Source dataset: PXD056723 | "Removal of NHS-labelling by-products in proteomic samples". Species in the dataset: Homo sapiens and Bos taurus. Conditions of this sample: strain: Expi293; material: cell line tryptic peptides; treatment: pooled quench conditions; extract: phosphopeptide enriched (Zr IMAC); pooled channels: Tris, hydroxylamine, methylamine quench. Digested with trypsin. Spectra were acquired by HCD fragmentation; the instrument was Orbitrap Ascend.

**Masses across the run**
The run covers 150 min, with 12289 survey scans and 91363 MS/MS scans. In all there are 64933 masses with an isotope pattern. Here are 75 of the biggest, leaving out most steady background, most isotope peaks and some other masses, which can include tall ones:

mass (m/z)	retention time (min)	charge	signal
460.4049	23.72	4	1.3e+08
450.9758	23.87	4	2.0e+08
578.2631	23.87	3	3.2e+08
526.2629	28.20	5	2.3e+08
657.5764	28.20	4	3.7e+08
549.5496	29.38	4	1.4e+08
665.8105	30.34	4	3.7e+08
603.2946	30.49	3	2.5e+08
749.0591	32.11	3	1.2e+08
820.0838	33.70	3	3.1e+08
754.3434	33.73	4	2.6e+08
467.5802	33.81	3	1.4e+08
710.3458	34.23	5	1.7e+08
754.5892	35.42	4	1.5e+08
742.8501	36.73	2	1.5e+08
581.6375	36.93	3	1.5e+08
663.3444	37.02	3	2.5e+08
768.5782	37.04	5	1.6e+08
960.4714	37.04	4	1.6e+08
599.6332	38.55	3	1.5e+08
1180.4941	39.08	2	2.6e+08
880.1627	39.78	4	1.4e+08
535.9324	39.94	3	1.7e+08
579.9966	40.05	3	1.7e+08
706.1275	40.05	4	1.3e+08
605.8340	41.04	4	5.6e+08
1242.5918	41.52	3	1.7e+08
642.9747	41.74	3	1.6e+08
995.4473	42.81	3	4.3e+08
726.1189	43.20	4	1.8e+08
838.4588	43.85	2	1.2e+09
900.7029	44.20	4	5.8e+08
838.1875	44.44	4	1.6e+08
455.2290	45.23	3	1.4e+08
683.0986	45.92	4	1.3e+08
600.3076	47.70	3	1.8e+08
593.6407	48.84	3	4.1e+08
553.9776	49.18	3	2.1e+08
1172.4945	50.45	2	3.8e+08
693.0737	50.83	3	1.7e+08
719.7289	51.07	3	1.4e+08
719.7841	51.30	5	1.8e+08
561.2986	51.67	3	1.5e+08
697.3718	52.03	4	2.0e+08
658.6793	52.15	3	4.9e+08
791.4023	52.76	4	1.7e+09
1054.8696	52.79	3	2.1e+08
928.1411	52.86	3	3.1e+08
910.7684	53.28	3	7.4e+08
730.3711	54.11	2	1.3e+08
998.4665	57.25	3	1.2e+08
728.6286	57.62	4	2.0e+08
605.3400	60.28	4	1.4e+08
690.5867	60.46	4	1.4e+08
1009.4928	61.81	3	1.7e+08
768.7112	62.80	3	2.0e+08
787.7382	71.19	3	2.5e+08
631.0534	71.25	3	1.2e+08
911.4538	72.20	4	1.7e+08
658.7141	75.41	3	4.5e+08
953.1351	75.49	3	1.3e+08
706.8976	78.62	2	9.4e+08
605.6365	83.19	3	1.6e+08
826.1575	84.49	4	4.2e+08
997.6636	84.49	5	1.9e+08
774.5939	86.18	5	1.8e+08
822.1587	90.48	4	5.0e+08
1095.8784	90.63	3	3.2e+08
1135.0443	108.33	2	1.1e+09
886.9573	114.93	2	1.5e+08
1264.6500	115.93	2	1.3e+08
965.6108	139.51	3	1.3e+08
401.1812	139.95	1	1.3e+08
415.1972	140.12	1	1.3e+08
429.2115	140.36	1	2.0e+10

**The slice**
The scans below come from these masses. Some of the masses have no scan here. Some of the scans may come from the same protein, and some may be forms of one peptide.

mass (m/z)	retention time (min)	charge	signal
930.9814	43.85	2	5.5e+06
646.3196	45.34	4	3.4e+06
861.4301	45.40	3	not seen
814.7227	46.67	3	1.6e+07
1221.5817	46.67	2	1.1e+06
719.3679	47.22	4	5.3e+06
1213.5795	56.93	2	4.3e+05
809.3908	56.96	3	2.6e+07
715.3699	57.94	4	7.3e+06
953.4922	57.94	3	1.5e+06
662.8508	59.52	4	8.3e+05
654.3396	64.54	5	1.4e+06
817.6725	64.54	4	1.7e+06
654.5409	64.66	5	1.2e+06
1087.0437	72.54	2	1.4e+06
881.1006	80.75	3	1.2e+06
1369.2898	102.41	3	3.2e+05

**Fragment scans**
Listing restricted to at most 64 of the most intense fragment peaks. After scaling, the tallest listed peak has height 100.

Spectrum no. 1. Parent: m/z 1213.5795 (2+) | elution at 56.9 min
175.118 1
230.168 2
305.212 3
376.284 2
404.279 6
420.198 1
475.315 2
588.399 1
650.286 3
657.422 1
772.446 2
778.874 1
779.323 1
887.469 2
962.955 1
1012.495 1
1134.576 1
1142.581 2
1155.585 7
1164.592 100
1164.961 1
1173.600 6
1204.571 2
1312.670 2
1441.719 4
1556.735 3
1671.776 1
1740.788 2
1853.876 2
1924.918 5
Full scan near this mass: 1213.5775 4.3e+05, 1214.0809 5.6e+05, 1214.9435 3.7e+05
Ranking:
1. [TMTpro]-VALS[Phospho]DDETK[TMTpro]ETENMR [0.99]
Protein: DNA polymerase delta subunit 3 (POLD3, Q15054)
Explained peaks:
- y1, 175.118
- y3, 420.198
- y5, 650.286
- y6, 779.323
- y8, 1312.670
- y9, 1441.719
- y10, 1556.735
- y10 2+, 778.874
- y11, 1671.776
- b1, 404.279
- b2, 475.315
- b3, 588.399
- y12-H3PO4, 1740.788
- y13-H3PO4, 1853.876
- y14-H3PO4, 1924.918
- y14-H3PO4 2+, 962.955
- b4-H3PO4, 657.422
- b5-H3PO4, 772.446
- b6-H3PO4, 887.469
- a1, 376.284
- prec-H3PO4 2+, 1164.592
- prec-H2O 2+, 1204.571
- intact tag, 305.212

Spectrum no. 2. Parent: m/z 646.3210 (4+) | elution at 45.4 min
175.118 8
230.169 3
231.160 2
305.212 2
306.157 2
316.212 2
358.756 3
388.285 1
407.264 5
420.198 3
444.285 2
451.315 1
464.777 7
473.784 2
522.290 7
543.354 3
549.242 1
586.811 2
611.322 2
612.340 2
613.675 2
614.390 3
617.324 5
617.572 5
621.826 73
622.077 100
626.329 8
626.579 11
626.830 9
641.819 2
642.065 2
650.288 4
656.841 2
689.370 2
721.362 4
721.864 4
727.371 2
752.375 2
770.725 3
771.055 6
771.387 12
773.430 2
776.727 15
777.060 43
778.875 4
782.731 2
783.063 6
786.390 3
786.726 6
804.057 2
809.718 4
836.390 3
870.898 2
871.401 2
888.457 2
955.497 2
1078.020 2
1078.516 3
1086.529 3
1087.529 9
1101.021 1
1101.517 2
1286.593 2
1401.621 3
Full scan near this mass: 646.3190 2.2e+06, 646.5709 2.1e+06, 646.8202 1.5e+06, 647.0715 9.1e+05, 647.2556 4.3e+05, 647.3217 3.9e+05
Relative to scan 1, this peptide measures about 156.11 Da heavier. Recurring here: that scan's y1, y3, y5 and y10 2+.
Ranking:
1. [TMTpro]-RVALS[Phospho]DDETK[TMTpro]ETENMR [0.99]
Protein: DNA polymerase delta subunit 3 (POLD3, Q15054)
Explained peaks:
- y1, 175.118
- y2, 306.157
- y3, 420.198
- y4, 549.242
- y5, 650.288
- y8 2+, 656.841
- y9 2+, 721.362
- y10 2+, 778.875
- y11 2+, 836.390
- b1 2+, 231.160
- b3 2+, 316.212
- y12-H3PO4 2+, 870.898
- b2-NH3, 543.354
- b3-NH3, 614.390
- b5-H3PO4 2+, 407.264
- b6-H3PO4 2+, 464.777
- b7-H3PO4 2+, 522.290
- b8-H3PO4 2+, 586.811
- prec-H3PO4 4+, 621.826
- prec-H2O 4+, 641.819
- prec-NH3 4+, 642.065
- intact tag, 305.212
- prec-H3PO4 4+ isotope, 622.077
- y9 2+ isotope, 721.864
- y12-H3PO4 2+ isotope, 871.401

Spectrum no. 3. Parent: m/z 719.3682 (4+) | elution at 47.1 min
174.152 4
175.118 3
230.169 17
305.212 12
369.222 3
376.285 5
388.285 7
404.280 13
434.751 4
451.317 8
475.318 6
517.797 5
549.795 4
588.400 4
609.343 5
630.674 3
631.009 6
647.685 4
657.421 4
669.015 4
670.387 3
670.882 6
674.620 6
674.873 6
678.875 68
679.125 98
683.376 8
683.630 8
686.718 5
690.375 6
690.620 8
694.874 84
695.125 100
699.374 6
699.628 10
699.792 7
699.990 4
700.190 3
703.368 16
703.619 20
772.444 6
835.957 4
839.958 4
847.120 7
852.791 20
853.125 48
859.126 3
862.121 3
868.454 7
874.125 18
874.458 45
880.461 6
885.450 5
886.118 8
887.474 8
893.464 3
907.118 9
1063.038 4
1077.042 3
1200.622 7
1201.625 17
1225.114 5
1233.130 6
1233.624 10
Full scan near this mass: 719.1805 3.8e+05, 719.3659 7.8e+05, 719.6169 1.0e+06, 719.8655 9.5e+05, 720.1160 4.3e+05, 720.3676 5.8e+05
Against scan 1, the neutral mass is about 448.30 Da heavier. Recurring here: that scan's b1, b2 and b3.
Ranking:
1. [TMTpro]-VALS[Phospho]DDETK[TMTpro]ETENM[Oxidation]RK[TMTpro] [0.95]
Protein: DNA polymerase delta subunit 3 (POLD3, Q15054)
Explained peaks:
- y1, 451.317
- y4 2+, 434.751
- y6 2+, 549.795
- y10 3+, 630.674
- y11 3+, 669.015
- b1, 404.280
- b2, 475.318
- b3, 588.400
- y6-CH4SO 2+, 517.797
- b4-H3PO4, 657.421
- b5-H3PO4, 772.444
- b6-H3PO4, 887.474
- b10-H3PO4 2+, 839.958
- a1, 376.285
- prec-H3PO4 4+, 694.874
- prec-CH4SO 4+, 703.368
- intact tag, 305.212
- y10 3+ isotope, 631.009
- prec-H3PO4 4+ isotope, 695.125
- prec-CH4SO 4+ isotope, 703.619

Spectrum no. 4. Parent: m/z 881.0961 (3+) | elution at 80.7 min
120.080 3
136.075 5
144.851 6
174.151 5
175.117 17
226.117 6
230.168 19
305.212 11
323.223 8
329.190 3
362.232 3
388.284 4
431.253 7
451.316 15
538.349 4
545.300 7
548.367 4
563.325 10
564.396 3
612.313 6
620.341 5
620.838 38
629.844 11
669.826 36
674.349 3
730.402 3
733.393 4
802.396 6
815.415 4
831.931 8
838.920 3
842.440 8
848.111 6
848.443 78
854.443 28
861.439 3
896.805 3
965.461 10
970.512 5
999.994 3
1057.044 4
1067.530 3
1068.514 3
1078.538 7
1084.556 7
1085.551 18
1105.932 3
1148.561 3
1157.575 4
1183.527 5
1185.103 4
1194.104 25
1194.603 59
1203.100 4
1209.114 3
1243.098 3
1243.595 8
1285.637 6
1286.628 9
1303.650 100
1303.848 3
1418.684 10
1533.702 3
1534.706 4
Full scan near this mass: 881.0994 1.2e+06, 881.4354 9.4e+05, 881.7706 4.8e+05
Ranking:
1. [TMTpro]-GS[Phospho]FK[TMTpro]DDPQLYQEIQER [0.99]
Protein: Rho guanine nucleotide exchange factor 16 (ARHGEF16, Q5VV41)
Explained peaks:
- y1, 175.117
- y4, 545.300
- y6, 802.396
- y7, 965.461
- y8, 1078.538
- y10, 1303.650
- y11, 1418.684
- y12, 1533.702
- y14 2+, 1057.044
- b1, 362.232
- b5 2+, 612.313
- b6 2+, 669.826
- b9 2+, 838.920
- y10-H2O, 1285.637
- y10-NH3, 1286.628
- b2-H3PO4, 431.253
- b5-H3PO4 2+, 563.325
- b6-H3PO4 2+, 620.838
- b8-H3PO4 2+, 733.393
- b15-H3PO4 2+, 1185.103
- prec-H3PO4 3+, 848.443
- internal-PQ, 226.117
- imm F, 120.080
- imm Y, 136.075
- intact tag, 305.212
- y12 isotope, 1534.706

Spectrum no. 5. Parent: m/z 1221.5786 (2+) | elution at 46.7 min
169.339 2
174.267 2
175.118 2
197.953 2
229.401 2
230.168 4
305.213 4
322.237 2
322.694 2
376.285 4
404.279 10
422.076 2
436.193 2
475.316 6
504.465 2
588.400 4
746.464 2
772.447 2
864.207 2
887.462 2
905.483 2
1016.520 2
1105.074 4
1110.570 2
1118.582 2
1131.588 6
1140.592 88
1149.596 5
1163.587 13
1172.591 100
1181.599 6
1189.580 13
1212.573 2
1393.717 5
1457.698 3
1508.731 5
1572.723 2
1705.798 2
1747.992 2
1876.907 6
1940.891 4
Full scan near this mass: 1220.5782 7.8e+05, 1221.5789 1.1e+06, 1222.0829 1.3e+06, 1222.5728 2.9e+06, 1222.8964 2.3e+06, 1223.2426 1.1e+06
Relative to scan 1, this peptide measures about 16.00 Da heavier. The peaks in common include scan 1's b1, b2, b3 and y1. Moved by the same mass: scan 1's y3 to 436.193, y9 to 1457.698, y10 to 1572.723.
Ranking:
1. [TMTpro]-VALS[Phospho]DDETK[TMTpro]ETENM[Oxidation]R [0.99]
Protein: DNA polymerase delta subunit 3 (POLD3, Q15054)
Explained peaks:
- y1, 175.118
- y3, 436.193
- y9, 1457.698
- y10, 1572.723
- b1, 404.279
- b2, 475.316
- b3, 588.400
- y9-CH4SO, 1393.717
- y10-CH4SO, 1508.731
- y14-H3PO4, 1940.891
- b5-H3PO4, 772.447
- b6-H3PO4, 887.462
- b7-H3PO4, 1016.520
- a1, 376.285
- prec-H3PO4 2+, 1172.591
- prec-CH4SO 2+, 1189.580
- prec-H2O 2+, 1212.573
- intact tag, 305.213

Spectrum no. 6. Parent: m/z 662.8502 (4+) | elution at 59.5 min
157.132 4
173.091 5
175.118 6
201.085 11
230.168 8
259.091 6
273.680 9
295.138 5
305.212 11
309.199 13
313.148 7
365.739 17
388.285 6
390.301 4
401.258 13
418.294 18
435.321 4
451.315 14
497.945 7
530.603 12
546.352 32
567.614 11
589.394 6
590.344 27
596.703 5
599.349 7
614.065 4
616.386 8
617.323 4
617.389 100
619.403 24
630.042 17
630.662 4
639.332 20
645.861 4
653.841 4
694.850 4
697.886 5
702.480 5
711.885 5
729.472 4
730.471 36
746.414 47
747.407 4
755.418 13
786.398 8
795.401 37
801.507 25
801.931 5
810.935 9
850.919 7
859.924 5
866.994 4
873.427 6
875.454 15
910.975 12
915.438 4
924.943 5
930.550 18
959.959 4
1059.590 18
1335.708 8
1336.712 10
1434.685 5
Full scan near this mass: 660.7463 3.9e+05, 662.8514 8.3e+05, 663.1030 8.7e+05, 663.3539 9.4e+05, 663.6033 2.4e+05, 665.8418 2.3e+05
Ranking:
1. [TMTpro]-LQALAEEPSQPHTRS[Phospho]PAK[TMTpro] [0.95]
Protein: Rho guanine nucleotide exchange factor 16 (ARHGEF16, Q5VV41)
Explained peaks:
- y1, 451.315
- y3, 619.403
- y4, 786.398
- y8 2+, 639.332
- y11 2+, 795.401
- y11 3+, 530.603
- y12 2+, 859.924
- y14 2+, 959.959
- b1, 418.294
- b2, 546.352
- b3, 617.389
- b4, 730.471
- b5, 801.507
- b6, 930.550
- b7, 1059.590
- y8-H3PO4 2+, 590.344
- y9-NH3 2+, 694.850
- y10-H3PO4 2+, 697.886
- y11-H3PO4 2+, 746.414
- y12-H3PO4 2+, 810.935
- y12-H2O 2+, 850.919
- y13-H3PO4 2+, 875.454
- y13-H2O 2+, 915.438
- y14-H3PO4 2+, 910.975
- a1, 390.301
- a3, 589.394
- a4, 702.480
- internal-AE-CO, 173.091
- internal-AE, 201.085
- internal-EE, 259.091
- internal-PSQ-H2O, 295.138
- internal-PSQ, 313.148
- intact tag, 305.212

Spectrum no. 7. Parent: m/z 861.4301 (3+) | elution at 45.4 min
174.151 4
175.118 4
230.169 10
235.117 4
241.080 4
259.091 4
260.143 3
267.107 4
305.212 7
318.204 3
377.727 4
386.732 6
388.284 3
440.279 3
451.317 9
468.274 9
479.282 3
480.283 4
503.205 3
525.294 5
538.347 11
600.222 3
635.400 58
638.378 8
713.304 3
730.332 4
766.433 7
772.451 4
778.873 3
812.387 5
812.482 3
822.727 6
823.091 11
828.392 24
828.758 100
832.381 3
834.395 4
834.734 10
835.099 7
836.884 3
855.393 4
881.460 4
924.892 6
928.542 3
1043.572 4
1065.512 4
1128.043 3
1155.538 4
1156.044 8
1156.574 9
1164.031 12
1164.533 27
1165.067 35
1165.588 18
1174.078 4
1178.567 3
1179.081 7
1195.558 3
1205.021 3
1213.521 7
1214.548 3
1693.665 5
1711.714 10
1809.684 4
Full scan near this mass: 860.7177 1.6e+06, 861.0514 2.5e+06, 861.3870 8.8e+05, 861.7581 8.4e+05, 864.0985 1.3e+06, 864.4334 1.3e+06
Ranking:
1. [TMTpro]-RVALS[Phospho]DDETK[TMTpro]ETENMR [0.55]
Protein: DNA polymerase delta subunit 3 (POLD3, Q15054), if the peptide is right
Explained peaks:
- y1, 175.118
- y10 2+, 778.873
- b6-H3PO4, 928.542
- b7-H3PO4, 1043.572
- b15-H2O 2+, 1195.558
- prec-H3PO4 3+, 828.758
- intact tag, 305.212

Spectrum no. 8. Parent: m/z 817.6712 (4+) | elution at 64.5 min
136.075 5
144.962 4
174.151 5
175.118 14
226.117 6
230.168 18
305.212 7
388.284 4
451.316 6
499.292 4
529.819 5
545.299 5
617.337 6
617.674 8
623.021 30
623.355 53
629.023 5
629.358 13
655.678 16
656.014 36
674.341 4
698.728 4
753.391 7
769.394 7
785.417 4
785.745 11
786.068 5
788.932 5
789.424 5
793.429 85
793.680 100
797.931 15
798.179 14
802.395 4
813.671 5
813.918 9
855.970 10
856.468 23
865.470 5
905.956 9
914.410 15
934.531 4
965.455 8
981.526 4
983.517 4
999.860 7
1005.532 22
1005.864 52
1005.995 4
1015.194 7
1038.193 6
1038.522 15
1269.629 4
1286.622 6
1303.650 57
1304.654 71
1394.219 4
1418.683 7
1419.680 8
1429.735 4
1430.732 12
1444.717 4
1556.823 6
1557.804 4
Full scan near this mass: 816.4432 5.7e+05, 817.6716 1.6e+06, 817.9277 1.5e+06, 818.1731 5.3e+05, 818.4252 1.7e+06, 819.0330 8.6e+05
Compared with scan 4, this peptide measures about 626.39 Da heavier. The peaks in common include scan 4's y1, y4, y6, y7, y10 and y11.
Ranking:
1. [TMTpro]-GHK[TMTpro]GS[Phospho]FK[TMTpro]DDPQLYQEIQER [0.99]
Protein: Rho guanine nucleotide exchange factor 16 (ARHGEF16, Q5VV41)
Explained peaks:
- y1, 175.118
- y4, 545.299
- y5, 674.341
- y6, 802.395
- y7, 965.455
- y10, 1303.650
- y11, 1418.683
- y13 2+, 983.517
- y13 3+, 656.014
- b2, 499.292
- b8 3+, 617.337
- b9 3+, 655.678
- y10-NH3, 1286.622
- y18-H2O 2+, 1444.717
- imm Y, 136.075
- intact tag, 305.212
- b8 3+ isotope, 617.674
- y10 isotope, 1304.654
- y11 isotope, 1419.680

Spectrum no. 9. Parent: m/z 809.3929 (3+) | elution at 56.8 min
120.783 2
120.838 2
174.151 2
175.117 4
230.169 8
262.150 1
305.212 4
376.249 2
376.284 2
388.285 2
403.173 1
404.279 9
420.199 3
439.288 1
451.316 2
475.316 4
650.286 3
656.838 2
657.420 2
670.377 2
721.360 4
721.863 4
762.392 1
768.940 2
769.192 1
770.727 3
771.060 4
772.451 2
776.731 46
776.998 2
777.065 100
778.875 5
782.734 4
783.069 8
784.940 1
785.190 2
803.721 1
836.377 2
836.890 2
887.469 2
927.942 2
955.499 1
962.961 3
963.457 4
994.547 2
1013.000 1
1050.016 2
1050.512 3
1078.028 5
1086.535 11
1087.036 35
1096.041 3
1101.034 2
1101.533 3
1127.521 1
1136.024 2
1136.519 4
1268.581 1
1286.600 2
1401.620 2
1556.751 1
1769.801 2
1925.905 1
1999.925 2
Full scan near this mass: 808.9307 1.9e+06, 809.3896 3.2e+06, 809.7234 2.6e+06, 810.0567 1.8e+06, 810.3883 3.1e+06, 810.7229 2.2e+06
The same neutral mass as scan 1, at another charge and at about the same time. Shared peaks include scan 1's b1, b2, y1, y3, y5, y10 and y10 2+.
Ranking:
1. [TMTpro]-VALS[Phospho]DDETK[TMTpro]ETENMR [0.99]
Protein: DNA polymerase delta subunit 3 (POLD3, Q15054)
Explained peaks:
- y1, 175.117
- y3, 420.199
- y5, 650.286
- y8 2+, 656.838
- y9 2+, 721.360
- y10, 1556.751
- y10 2+, 778.875
- b1, 404.279
- b2, 475.316
- y3-NH3, 403.173
- y14-H3PO4 2+, 962.961
- b4-H3PO4, 657.420
- b5-H3PO4, 772.451
- b6-H3PO4, 887.469
- a1, 376.284
- prec-H3PO4 3+, 776.731
- prec-NH3 3+, 803.721
- intact tag, 305.212
- y9 2+ isotope, 721.863
- prec-H3PO4 3+ isotope, 777.065
- y14-H3PO4 2+ isotope, 963.457

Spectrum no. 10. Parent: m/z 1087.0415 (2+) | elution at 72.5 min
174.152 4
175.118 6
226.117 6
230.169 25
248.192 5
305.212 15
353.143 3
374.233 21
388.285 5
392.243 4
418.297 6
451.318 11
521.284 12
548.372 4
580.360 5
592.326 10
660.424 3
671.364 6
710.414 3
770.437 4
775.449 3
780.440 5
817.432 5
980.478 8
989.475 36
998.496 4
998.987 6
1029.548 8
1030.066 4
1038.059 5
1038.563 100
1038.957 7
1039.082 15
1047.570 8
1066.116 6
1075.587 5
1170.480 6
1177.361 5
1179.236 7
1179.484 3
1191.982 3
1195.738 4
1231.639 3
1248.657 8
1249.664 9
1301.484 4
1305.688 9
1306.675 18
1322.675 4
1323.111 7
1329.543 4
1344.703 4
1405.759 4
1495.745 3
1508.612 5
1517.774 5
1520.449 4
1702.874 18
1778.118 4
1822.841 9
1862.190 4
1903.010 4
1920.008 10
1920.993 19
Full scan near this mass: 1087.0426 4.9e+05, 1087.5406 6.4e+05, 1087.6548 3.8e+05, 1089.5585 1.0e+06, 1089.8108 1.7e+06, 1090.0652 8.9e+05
Ranking:
1. [TMTpro]-S[Phospho]PEAVGPELEAEEK[TMTpro] [0.90]
Protein: PWWP domain-containing protein 2A (PWWP2A, Q96N64)
Explained peaks:
- y1, 451.318
- y2, 580.360
- y4, 780.440
- y8, 1248.657
- y9, 1305.688
- y8-NH3, 1231.639
- b4-H3PO4, 671.364
- b5-H3PO4, 770.437
- b12-H3PO4, 1495.745
- prec-H3PO4 2+, 1038.059
- intact tag, 305.212
- y8 isotope, 1249.664

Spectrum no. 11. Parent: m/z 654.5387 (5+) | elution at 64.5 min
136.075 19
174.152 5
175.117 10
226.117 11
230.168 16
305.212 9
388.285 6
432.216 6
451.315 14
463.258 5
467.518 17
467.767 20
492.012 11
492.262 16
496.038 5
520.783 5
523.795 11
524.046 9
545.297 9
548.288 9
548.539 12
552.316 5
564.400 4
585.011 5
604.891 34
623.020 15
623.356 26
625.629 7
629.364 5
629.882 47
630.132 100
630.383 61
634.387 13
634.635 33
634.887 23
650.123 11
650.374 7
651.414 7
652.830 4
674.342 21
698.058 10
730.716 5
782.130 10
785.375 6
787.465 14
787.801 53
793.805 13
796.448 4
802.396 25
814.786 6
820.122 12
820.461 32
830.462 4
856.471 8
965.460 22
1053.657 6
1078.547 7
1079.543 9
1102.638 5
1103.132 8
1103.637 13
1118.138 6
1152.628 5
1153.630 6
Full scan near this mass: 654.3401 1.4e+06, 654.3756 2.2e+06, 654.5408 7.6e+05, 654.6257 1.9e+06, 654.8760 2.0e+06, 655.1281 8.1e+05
Ranking:
1. [TMTpro]-GHK[TMTpro]GS[Phospho]FK[TMTpro]DDPQLYQEIQER at M+1 [0.85]
2. [TMTpro]-GHK[TMTpro]GS[Phospho]FK[TMTpro]DDPQ[Deamidated]LYQEIQER [0.05]
The 1 Da shift has two readings: isotope or deamidation.
Protein: Rho guanine nucleotide exchange factor 16 (ARHGEF16, Q5VV41)
Explained peaks (top candidate):
- y1, 175.117
- y3, 432.216
- y4, 545.297
- y5, 674.342
- y6, 802.396
- y7, 965.460
- y8, 1078.547
- b11 3+, 730.716
- y6-NH3, 785.375
- b12-H3PO4 2+, 1103.132
- imm Y, 136.075
- intact tag, 305.212
- y8 isotope, 1079.543
- b12-H3PO4 2+ isotope, 1103.637

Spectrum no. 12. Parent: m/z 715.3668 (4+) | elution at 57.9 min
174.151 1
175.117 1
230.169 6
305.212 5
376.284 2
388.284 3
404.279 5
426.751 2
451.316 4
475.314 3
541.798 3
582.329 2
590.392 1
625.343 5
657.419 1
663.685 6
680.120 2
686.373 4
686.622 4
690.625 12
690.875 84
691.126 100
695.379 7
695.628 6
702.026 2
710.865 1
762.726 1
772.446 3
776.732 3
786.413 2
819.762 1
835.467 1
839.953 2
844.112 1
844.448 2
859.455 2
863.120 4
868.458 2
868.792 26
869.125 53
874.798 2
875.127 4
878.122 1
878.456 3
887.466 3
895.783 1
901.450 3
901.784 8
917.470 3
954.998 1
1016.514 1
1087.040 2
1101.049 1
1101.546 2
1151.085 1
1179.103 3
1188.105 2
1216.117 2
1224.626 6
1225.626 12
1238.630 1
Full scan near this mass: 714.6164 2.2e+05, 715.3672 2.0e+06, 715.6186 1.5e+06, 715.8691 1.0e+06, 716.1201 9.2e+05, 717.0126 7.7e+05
Against scan 3, this peptide measures about 16.01 Da lighter. Recurring here: scan 3's b1, b2 and y1. Moved by the same mass, divided by the ion's charge: scan 3's y4 2+ to 426.751, y6 2+ to 541.798, y10 3+ to 625.343, y11 3+ to 663.685.
Ranking:
1. [TMTpro]-VALS[Phospho]DDETK[TMTpro]ETENMRK[TMTpro] [0.98]
Protein: DNA polymerase delta subunit 3 (POLD3, Q15054)
Explained peaks:
- y1, 451.316
- y4 2+, 426.751
- y6 2+, 541.798
- y9 3+, 582.329
- y10 3+, 625.343
- y11 3+, 663.685
- y12 3+, 702.026
- b1, 404.279
- b2, 475.314
- y2-NH3, 590.392
- y4-NH3, 835.467
- y13-H3PO4 2+, 1087.040
- y15-H3PO4 2+, 1179.103
- b4-H3PO4, 657.419
- b5-H3PO4, 772.446
- b6-H3PO4, 887.466
- b7-H3PO4, 1016.514
- b10-H3PO4 2+, 839.953
- b12-H3PO4 2+, 954.998
- a1, 376.284
- prec-H3PO4 4+, 690.875
- prec-H2O 4+, 710.865
- intact tag, 305.212
- prec-H3PO4 4+ isotope, 691.126

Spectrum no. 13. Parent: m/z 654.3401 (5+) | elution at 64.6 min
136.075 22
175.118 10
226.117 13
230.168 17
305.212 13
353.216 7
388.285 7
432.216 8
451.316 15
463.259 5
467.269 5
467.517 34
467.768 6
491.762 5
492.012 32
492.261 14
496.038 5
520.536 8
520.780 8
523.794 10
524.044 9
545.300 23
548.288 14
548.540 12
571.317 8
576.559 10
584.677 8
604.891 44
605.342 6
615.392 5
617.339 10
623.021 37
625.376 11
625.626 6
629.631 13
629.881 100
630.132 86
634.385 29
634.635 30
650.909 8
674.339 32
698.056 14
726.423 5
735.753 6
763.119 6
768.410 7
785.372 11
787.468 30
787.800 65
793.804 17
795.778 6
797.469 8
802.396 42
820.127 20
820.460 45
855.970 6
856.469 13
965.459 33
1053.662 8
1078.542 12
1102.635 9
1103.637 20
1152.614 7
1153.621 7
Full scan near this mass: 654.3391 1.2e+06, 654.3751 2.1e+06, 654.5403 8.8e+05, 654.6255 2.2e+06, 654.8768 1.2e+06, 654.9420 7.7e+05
The same neutral mass as scan 8, in a different charge state and at about the same time. Recurring here: that scan's b8 3+, y1, y4, y5, y6 and y7.
Ranking:
1. [TMTpro]-GHK[TMTpro]GS[Phospho]FK[TMTpro]DDPQLYQEIQER [0.90]
Protein: Rho guanine nucleotide exchange factor 16 (ARHGEF16, Q5VV41)
Explained peaks:
- y1, 175.118
- y3, 432.216
- y4, 545.300
- y5, 674.339
- y6, 802.396
- y7, 965.459
- y8, 1078.542
- b8 3+, 617.339
- b12 3+, 768.410
- y6-NH3, 785.372
- imm Y, 136.075
- intact tag, 305.212

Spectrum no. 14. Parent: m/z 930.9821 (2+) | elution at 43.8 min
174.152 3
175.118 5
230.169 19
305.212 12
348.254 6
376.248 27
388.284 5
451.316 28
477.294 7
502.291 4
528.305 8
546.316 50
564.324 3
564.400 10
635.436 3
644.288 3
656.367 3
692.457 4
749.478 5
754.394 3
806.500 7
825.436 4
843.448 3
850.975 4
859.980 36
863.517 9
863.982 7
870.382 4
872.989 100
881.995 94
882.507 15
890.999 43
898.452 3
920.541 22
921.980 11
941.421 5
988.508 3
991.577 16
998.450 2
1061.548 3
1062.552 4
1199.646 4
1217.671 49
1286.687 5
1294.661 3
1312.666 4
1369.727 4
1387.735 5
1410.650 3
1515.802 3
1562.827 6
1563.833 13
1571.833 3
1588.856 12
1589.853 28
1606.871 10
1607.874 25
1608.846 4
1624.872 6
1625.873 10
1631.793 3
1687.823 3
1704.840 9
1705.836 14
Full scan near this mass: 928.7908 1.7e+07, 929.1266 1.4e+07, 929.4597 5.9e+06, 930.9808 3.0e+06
Ranking:
1. [TMTpro]-ATS[Phospho]PEAGGGGGALK[TMTpro] [0.99]
Protein: Mitogen-activated protein kinase kinase kinase 1 (MAP3K1, Q13233)
Explained peaks:
- y1, 451.316
- y2, 564.400
- y3, 635.436
- y4, 692.457
- y5, 749.478
- y6, 806.500
- y7, 863.517
- y8, 920.541
- y9, 991.577
- y11, 1217.671
- b1, 376.248
- b2, 477.294
- b3, 644.288
- b5, 870.382
- b6, 941.421
- b7, 998.450
- b13, 1410.650
- y12-H3PO4, 1286.687
- y13-H3PO4, 1387.735
- b3-H3PO4, 546.316
- b6-H3PO4, 843.448
- b13-H3PO4, 1312.666
- a1, 348.254
- prec-H3PO4 2+, 881.995
- prec-H2O 2+, 921.980
- intact tag, 305.212

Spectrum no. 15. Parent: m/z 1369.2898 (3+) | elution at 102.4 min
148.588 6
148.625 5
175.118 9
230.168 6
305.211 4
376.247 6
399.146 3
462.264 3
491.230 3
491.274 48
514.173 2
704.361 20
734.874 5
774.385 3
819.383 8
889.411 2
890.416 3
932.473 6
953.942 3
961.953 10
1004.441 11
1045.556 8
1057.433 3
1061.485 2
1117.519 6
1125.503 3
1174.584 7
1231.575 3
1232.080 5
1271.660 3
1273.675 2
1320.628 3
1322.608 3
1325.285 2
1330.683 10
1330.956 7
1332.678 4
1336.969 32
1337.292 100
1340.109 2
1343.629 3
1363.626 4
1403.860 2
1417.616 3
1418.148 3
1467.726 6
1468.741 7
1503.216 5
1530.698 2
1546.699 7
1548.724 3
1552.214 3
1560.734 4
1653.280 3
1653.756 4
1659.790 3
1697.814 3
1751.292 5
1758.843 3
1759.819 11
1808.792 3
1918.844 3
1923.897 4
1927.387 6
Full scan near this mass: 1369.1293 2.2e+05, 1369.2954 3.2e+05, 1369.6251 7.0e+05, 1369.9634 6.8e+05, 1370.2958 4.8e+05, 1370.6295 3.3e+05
Ranking:
1. [TMTpro]-ADPGEDDLGGTVDIVES[Phospho]EPENDHGVELLDQNSSIR [0.99]
Protein: Zinc finger Y-chromosomal protein (ZFY, P08048) (or a close relative)
Explained peaks:
- y1, 175.118
- y4, 462.264
- y6, 704.361
- y7, 819.383
- y8, 932.473
- y9, 1045.556
- y10, 1174.584
- y11, 1273.675
- y12, 1330.683
- y13, 1467.726
- y17 2+, 961.953
- b1, 376.247
- b2, 491.274
- b5, 774.385
- b6, 889.411
- b7, 1004.441
- b8, 1117.519
- b10, 1231.575
- b13, 1546.699
- b14, 1659.790
- b15, 1758.843
- y16-NH3, 1808.792
- y20-H3PO4 2+, 1125.503
- b25-H3PO4 2+, 1417.616
- prec-NH3 3+, 1363.626
- internal-DPGE, 399.146
- internal-PGEDD, 514.173
- intact tag, 305.211
- b6 isotope, 890.416
- y13 isotope, 1468.741

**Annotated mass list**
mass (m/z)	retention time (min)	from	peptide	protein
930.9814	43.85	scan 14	[TMTpro]-ATS[Phospho]PEAGGGGGALK[TMTpro]	MAP3K1
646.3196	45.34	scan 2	[TMTpro]-RVALS[Phospho]DDETK[TMTpro]ETENMR	POLD3
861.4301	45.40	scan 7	[TMTpro]-RVALS[Phospho]DDETK[TMTpro]ETENMR (uncertain)	POLD3, if the peptide is right
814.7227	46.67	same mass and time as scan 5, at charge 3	[TMTpro]-VALS[Phospho]DDETK[TMTpro]ETENM[Oxidation]R	POLD3
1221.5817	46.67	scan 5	[TMTpro]-VALS[Phospho]DDETK[TMTpro]ETENM[Oxidation]R	POLD3
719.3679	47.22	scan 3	[TMTpro]-VALS[Phospho]DDETK[TMTpro]ETENM[Oxidation]RK[TMTpro]	POLD3
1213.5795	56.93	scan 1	[TMTpro]-VALS[Phospho]DDETK[TMTpro]ETENMR	POLD3
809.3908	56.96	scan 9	[TMTpro]-VALS[Phospho]DDETK[TMTpro]ETENMR	POLD3
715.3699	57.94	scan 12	[TMTpro]-VALS[Phospho]DDETK[TMTpro]ETENMRK[TMTpro]	POLD3
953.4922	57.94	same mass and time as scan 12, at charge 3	[TMTpro]-VALS[Phospho]DDETK[TMTpro]ETENMRK[TMTpro]	POLD3
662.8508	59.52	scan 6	[TMTpro]-LQALAEEPSQPHTRS[Phospho]PAK[TMTpro]	ARHGEF16
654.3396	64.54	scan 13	[TMTpro]-GHK[TMTpro]GS[Phospho]FK[TMTpro]DDPQLYQEIQER	ARHGEF16
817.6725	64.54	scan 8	[TMTpro]-GHK[TMTpro]GS[Phospho]FK[TMTpro]DDPQLYQEIQER	ARHGEF16
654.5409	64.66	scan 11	[TMTpro]-GHK[TMTpro]GS[Phospho]FK[TMTpro]DDPQLYQEIQER at M+1	ARHGEF16
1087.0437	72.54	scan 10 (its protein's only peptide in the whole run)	[TMTpro]-S[Phospho]PEAVGPELEAEEK[TMTpro]	PWWP2A (rests on one peptide)
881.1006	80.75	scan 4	[TMTpro]-GS[Phospho]FK[TMTpro]DDPQLYQEIQER	ARHGEF16
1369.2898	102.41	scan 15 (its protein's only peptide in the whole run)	[TMTpro]-ADPGEDDLGGTVDIVES[Phospho]EPENDHGVELLDQNSSIR	ZFY (or a close relative) (rests on one peptide)

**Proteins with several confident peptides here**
- Scans 1, 2, 3, 5, 9 and 12: 3 peptides of DNA polymerase delta subunit 3 (POLD3, Q15054). These scans cover residues 303-319 of its 466 residues. Scan 7 may belong here too.
- Scans 4, 6, 8, 11 and 13: 3 peptides of Rho guanine nucleotide exchange factor 16 (ARHGEF16, Q5VV41). These scans cover residues 177-194 and 204-222 of its 709 residues.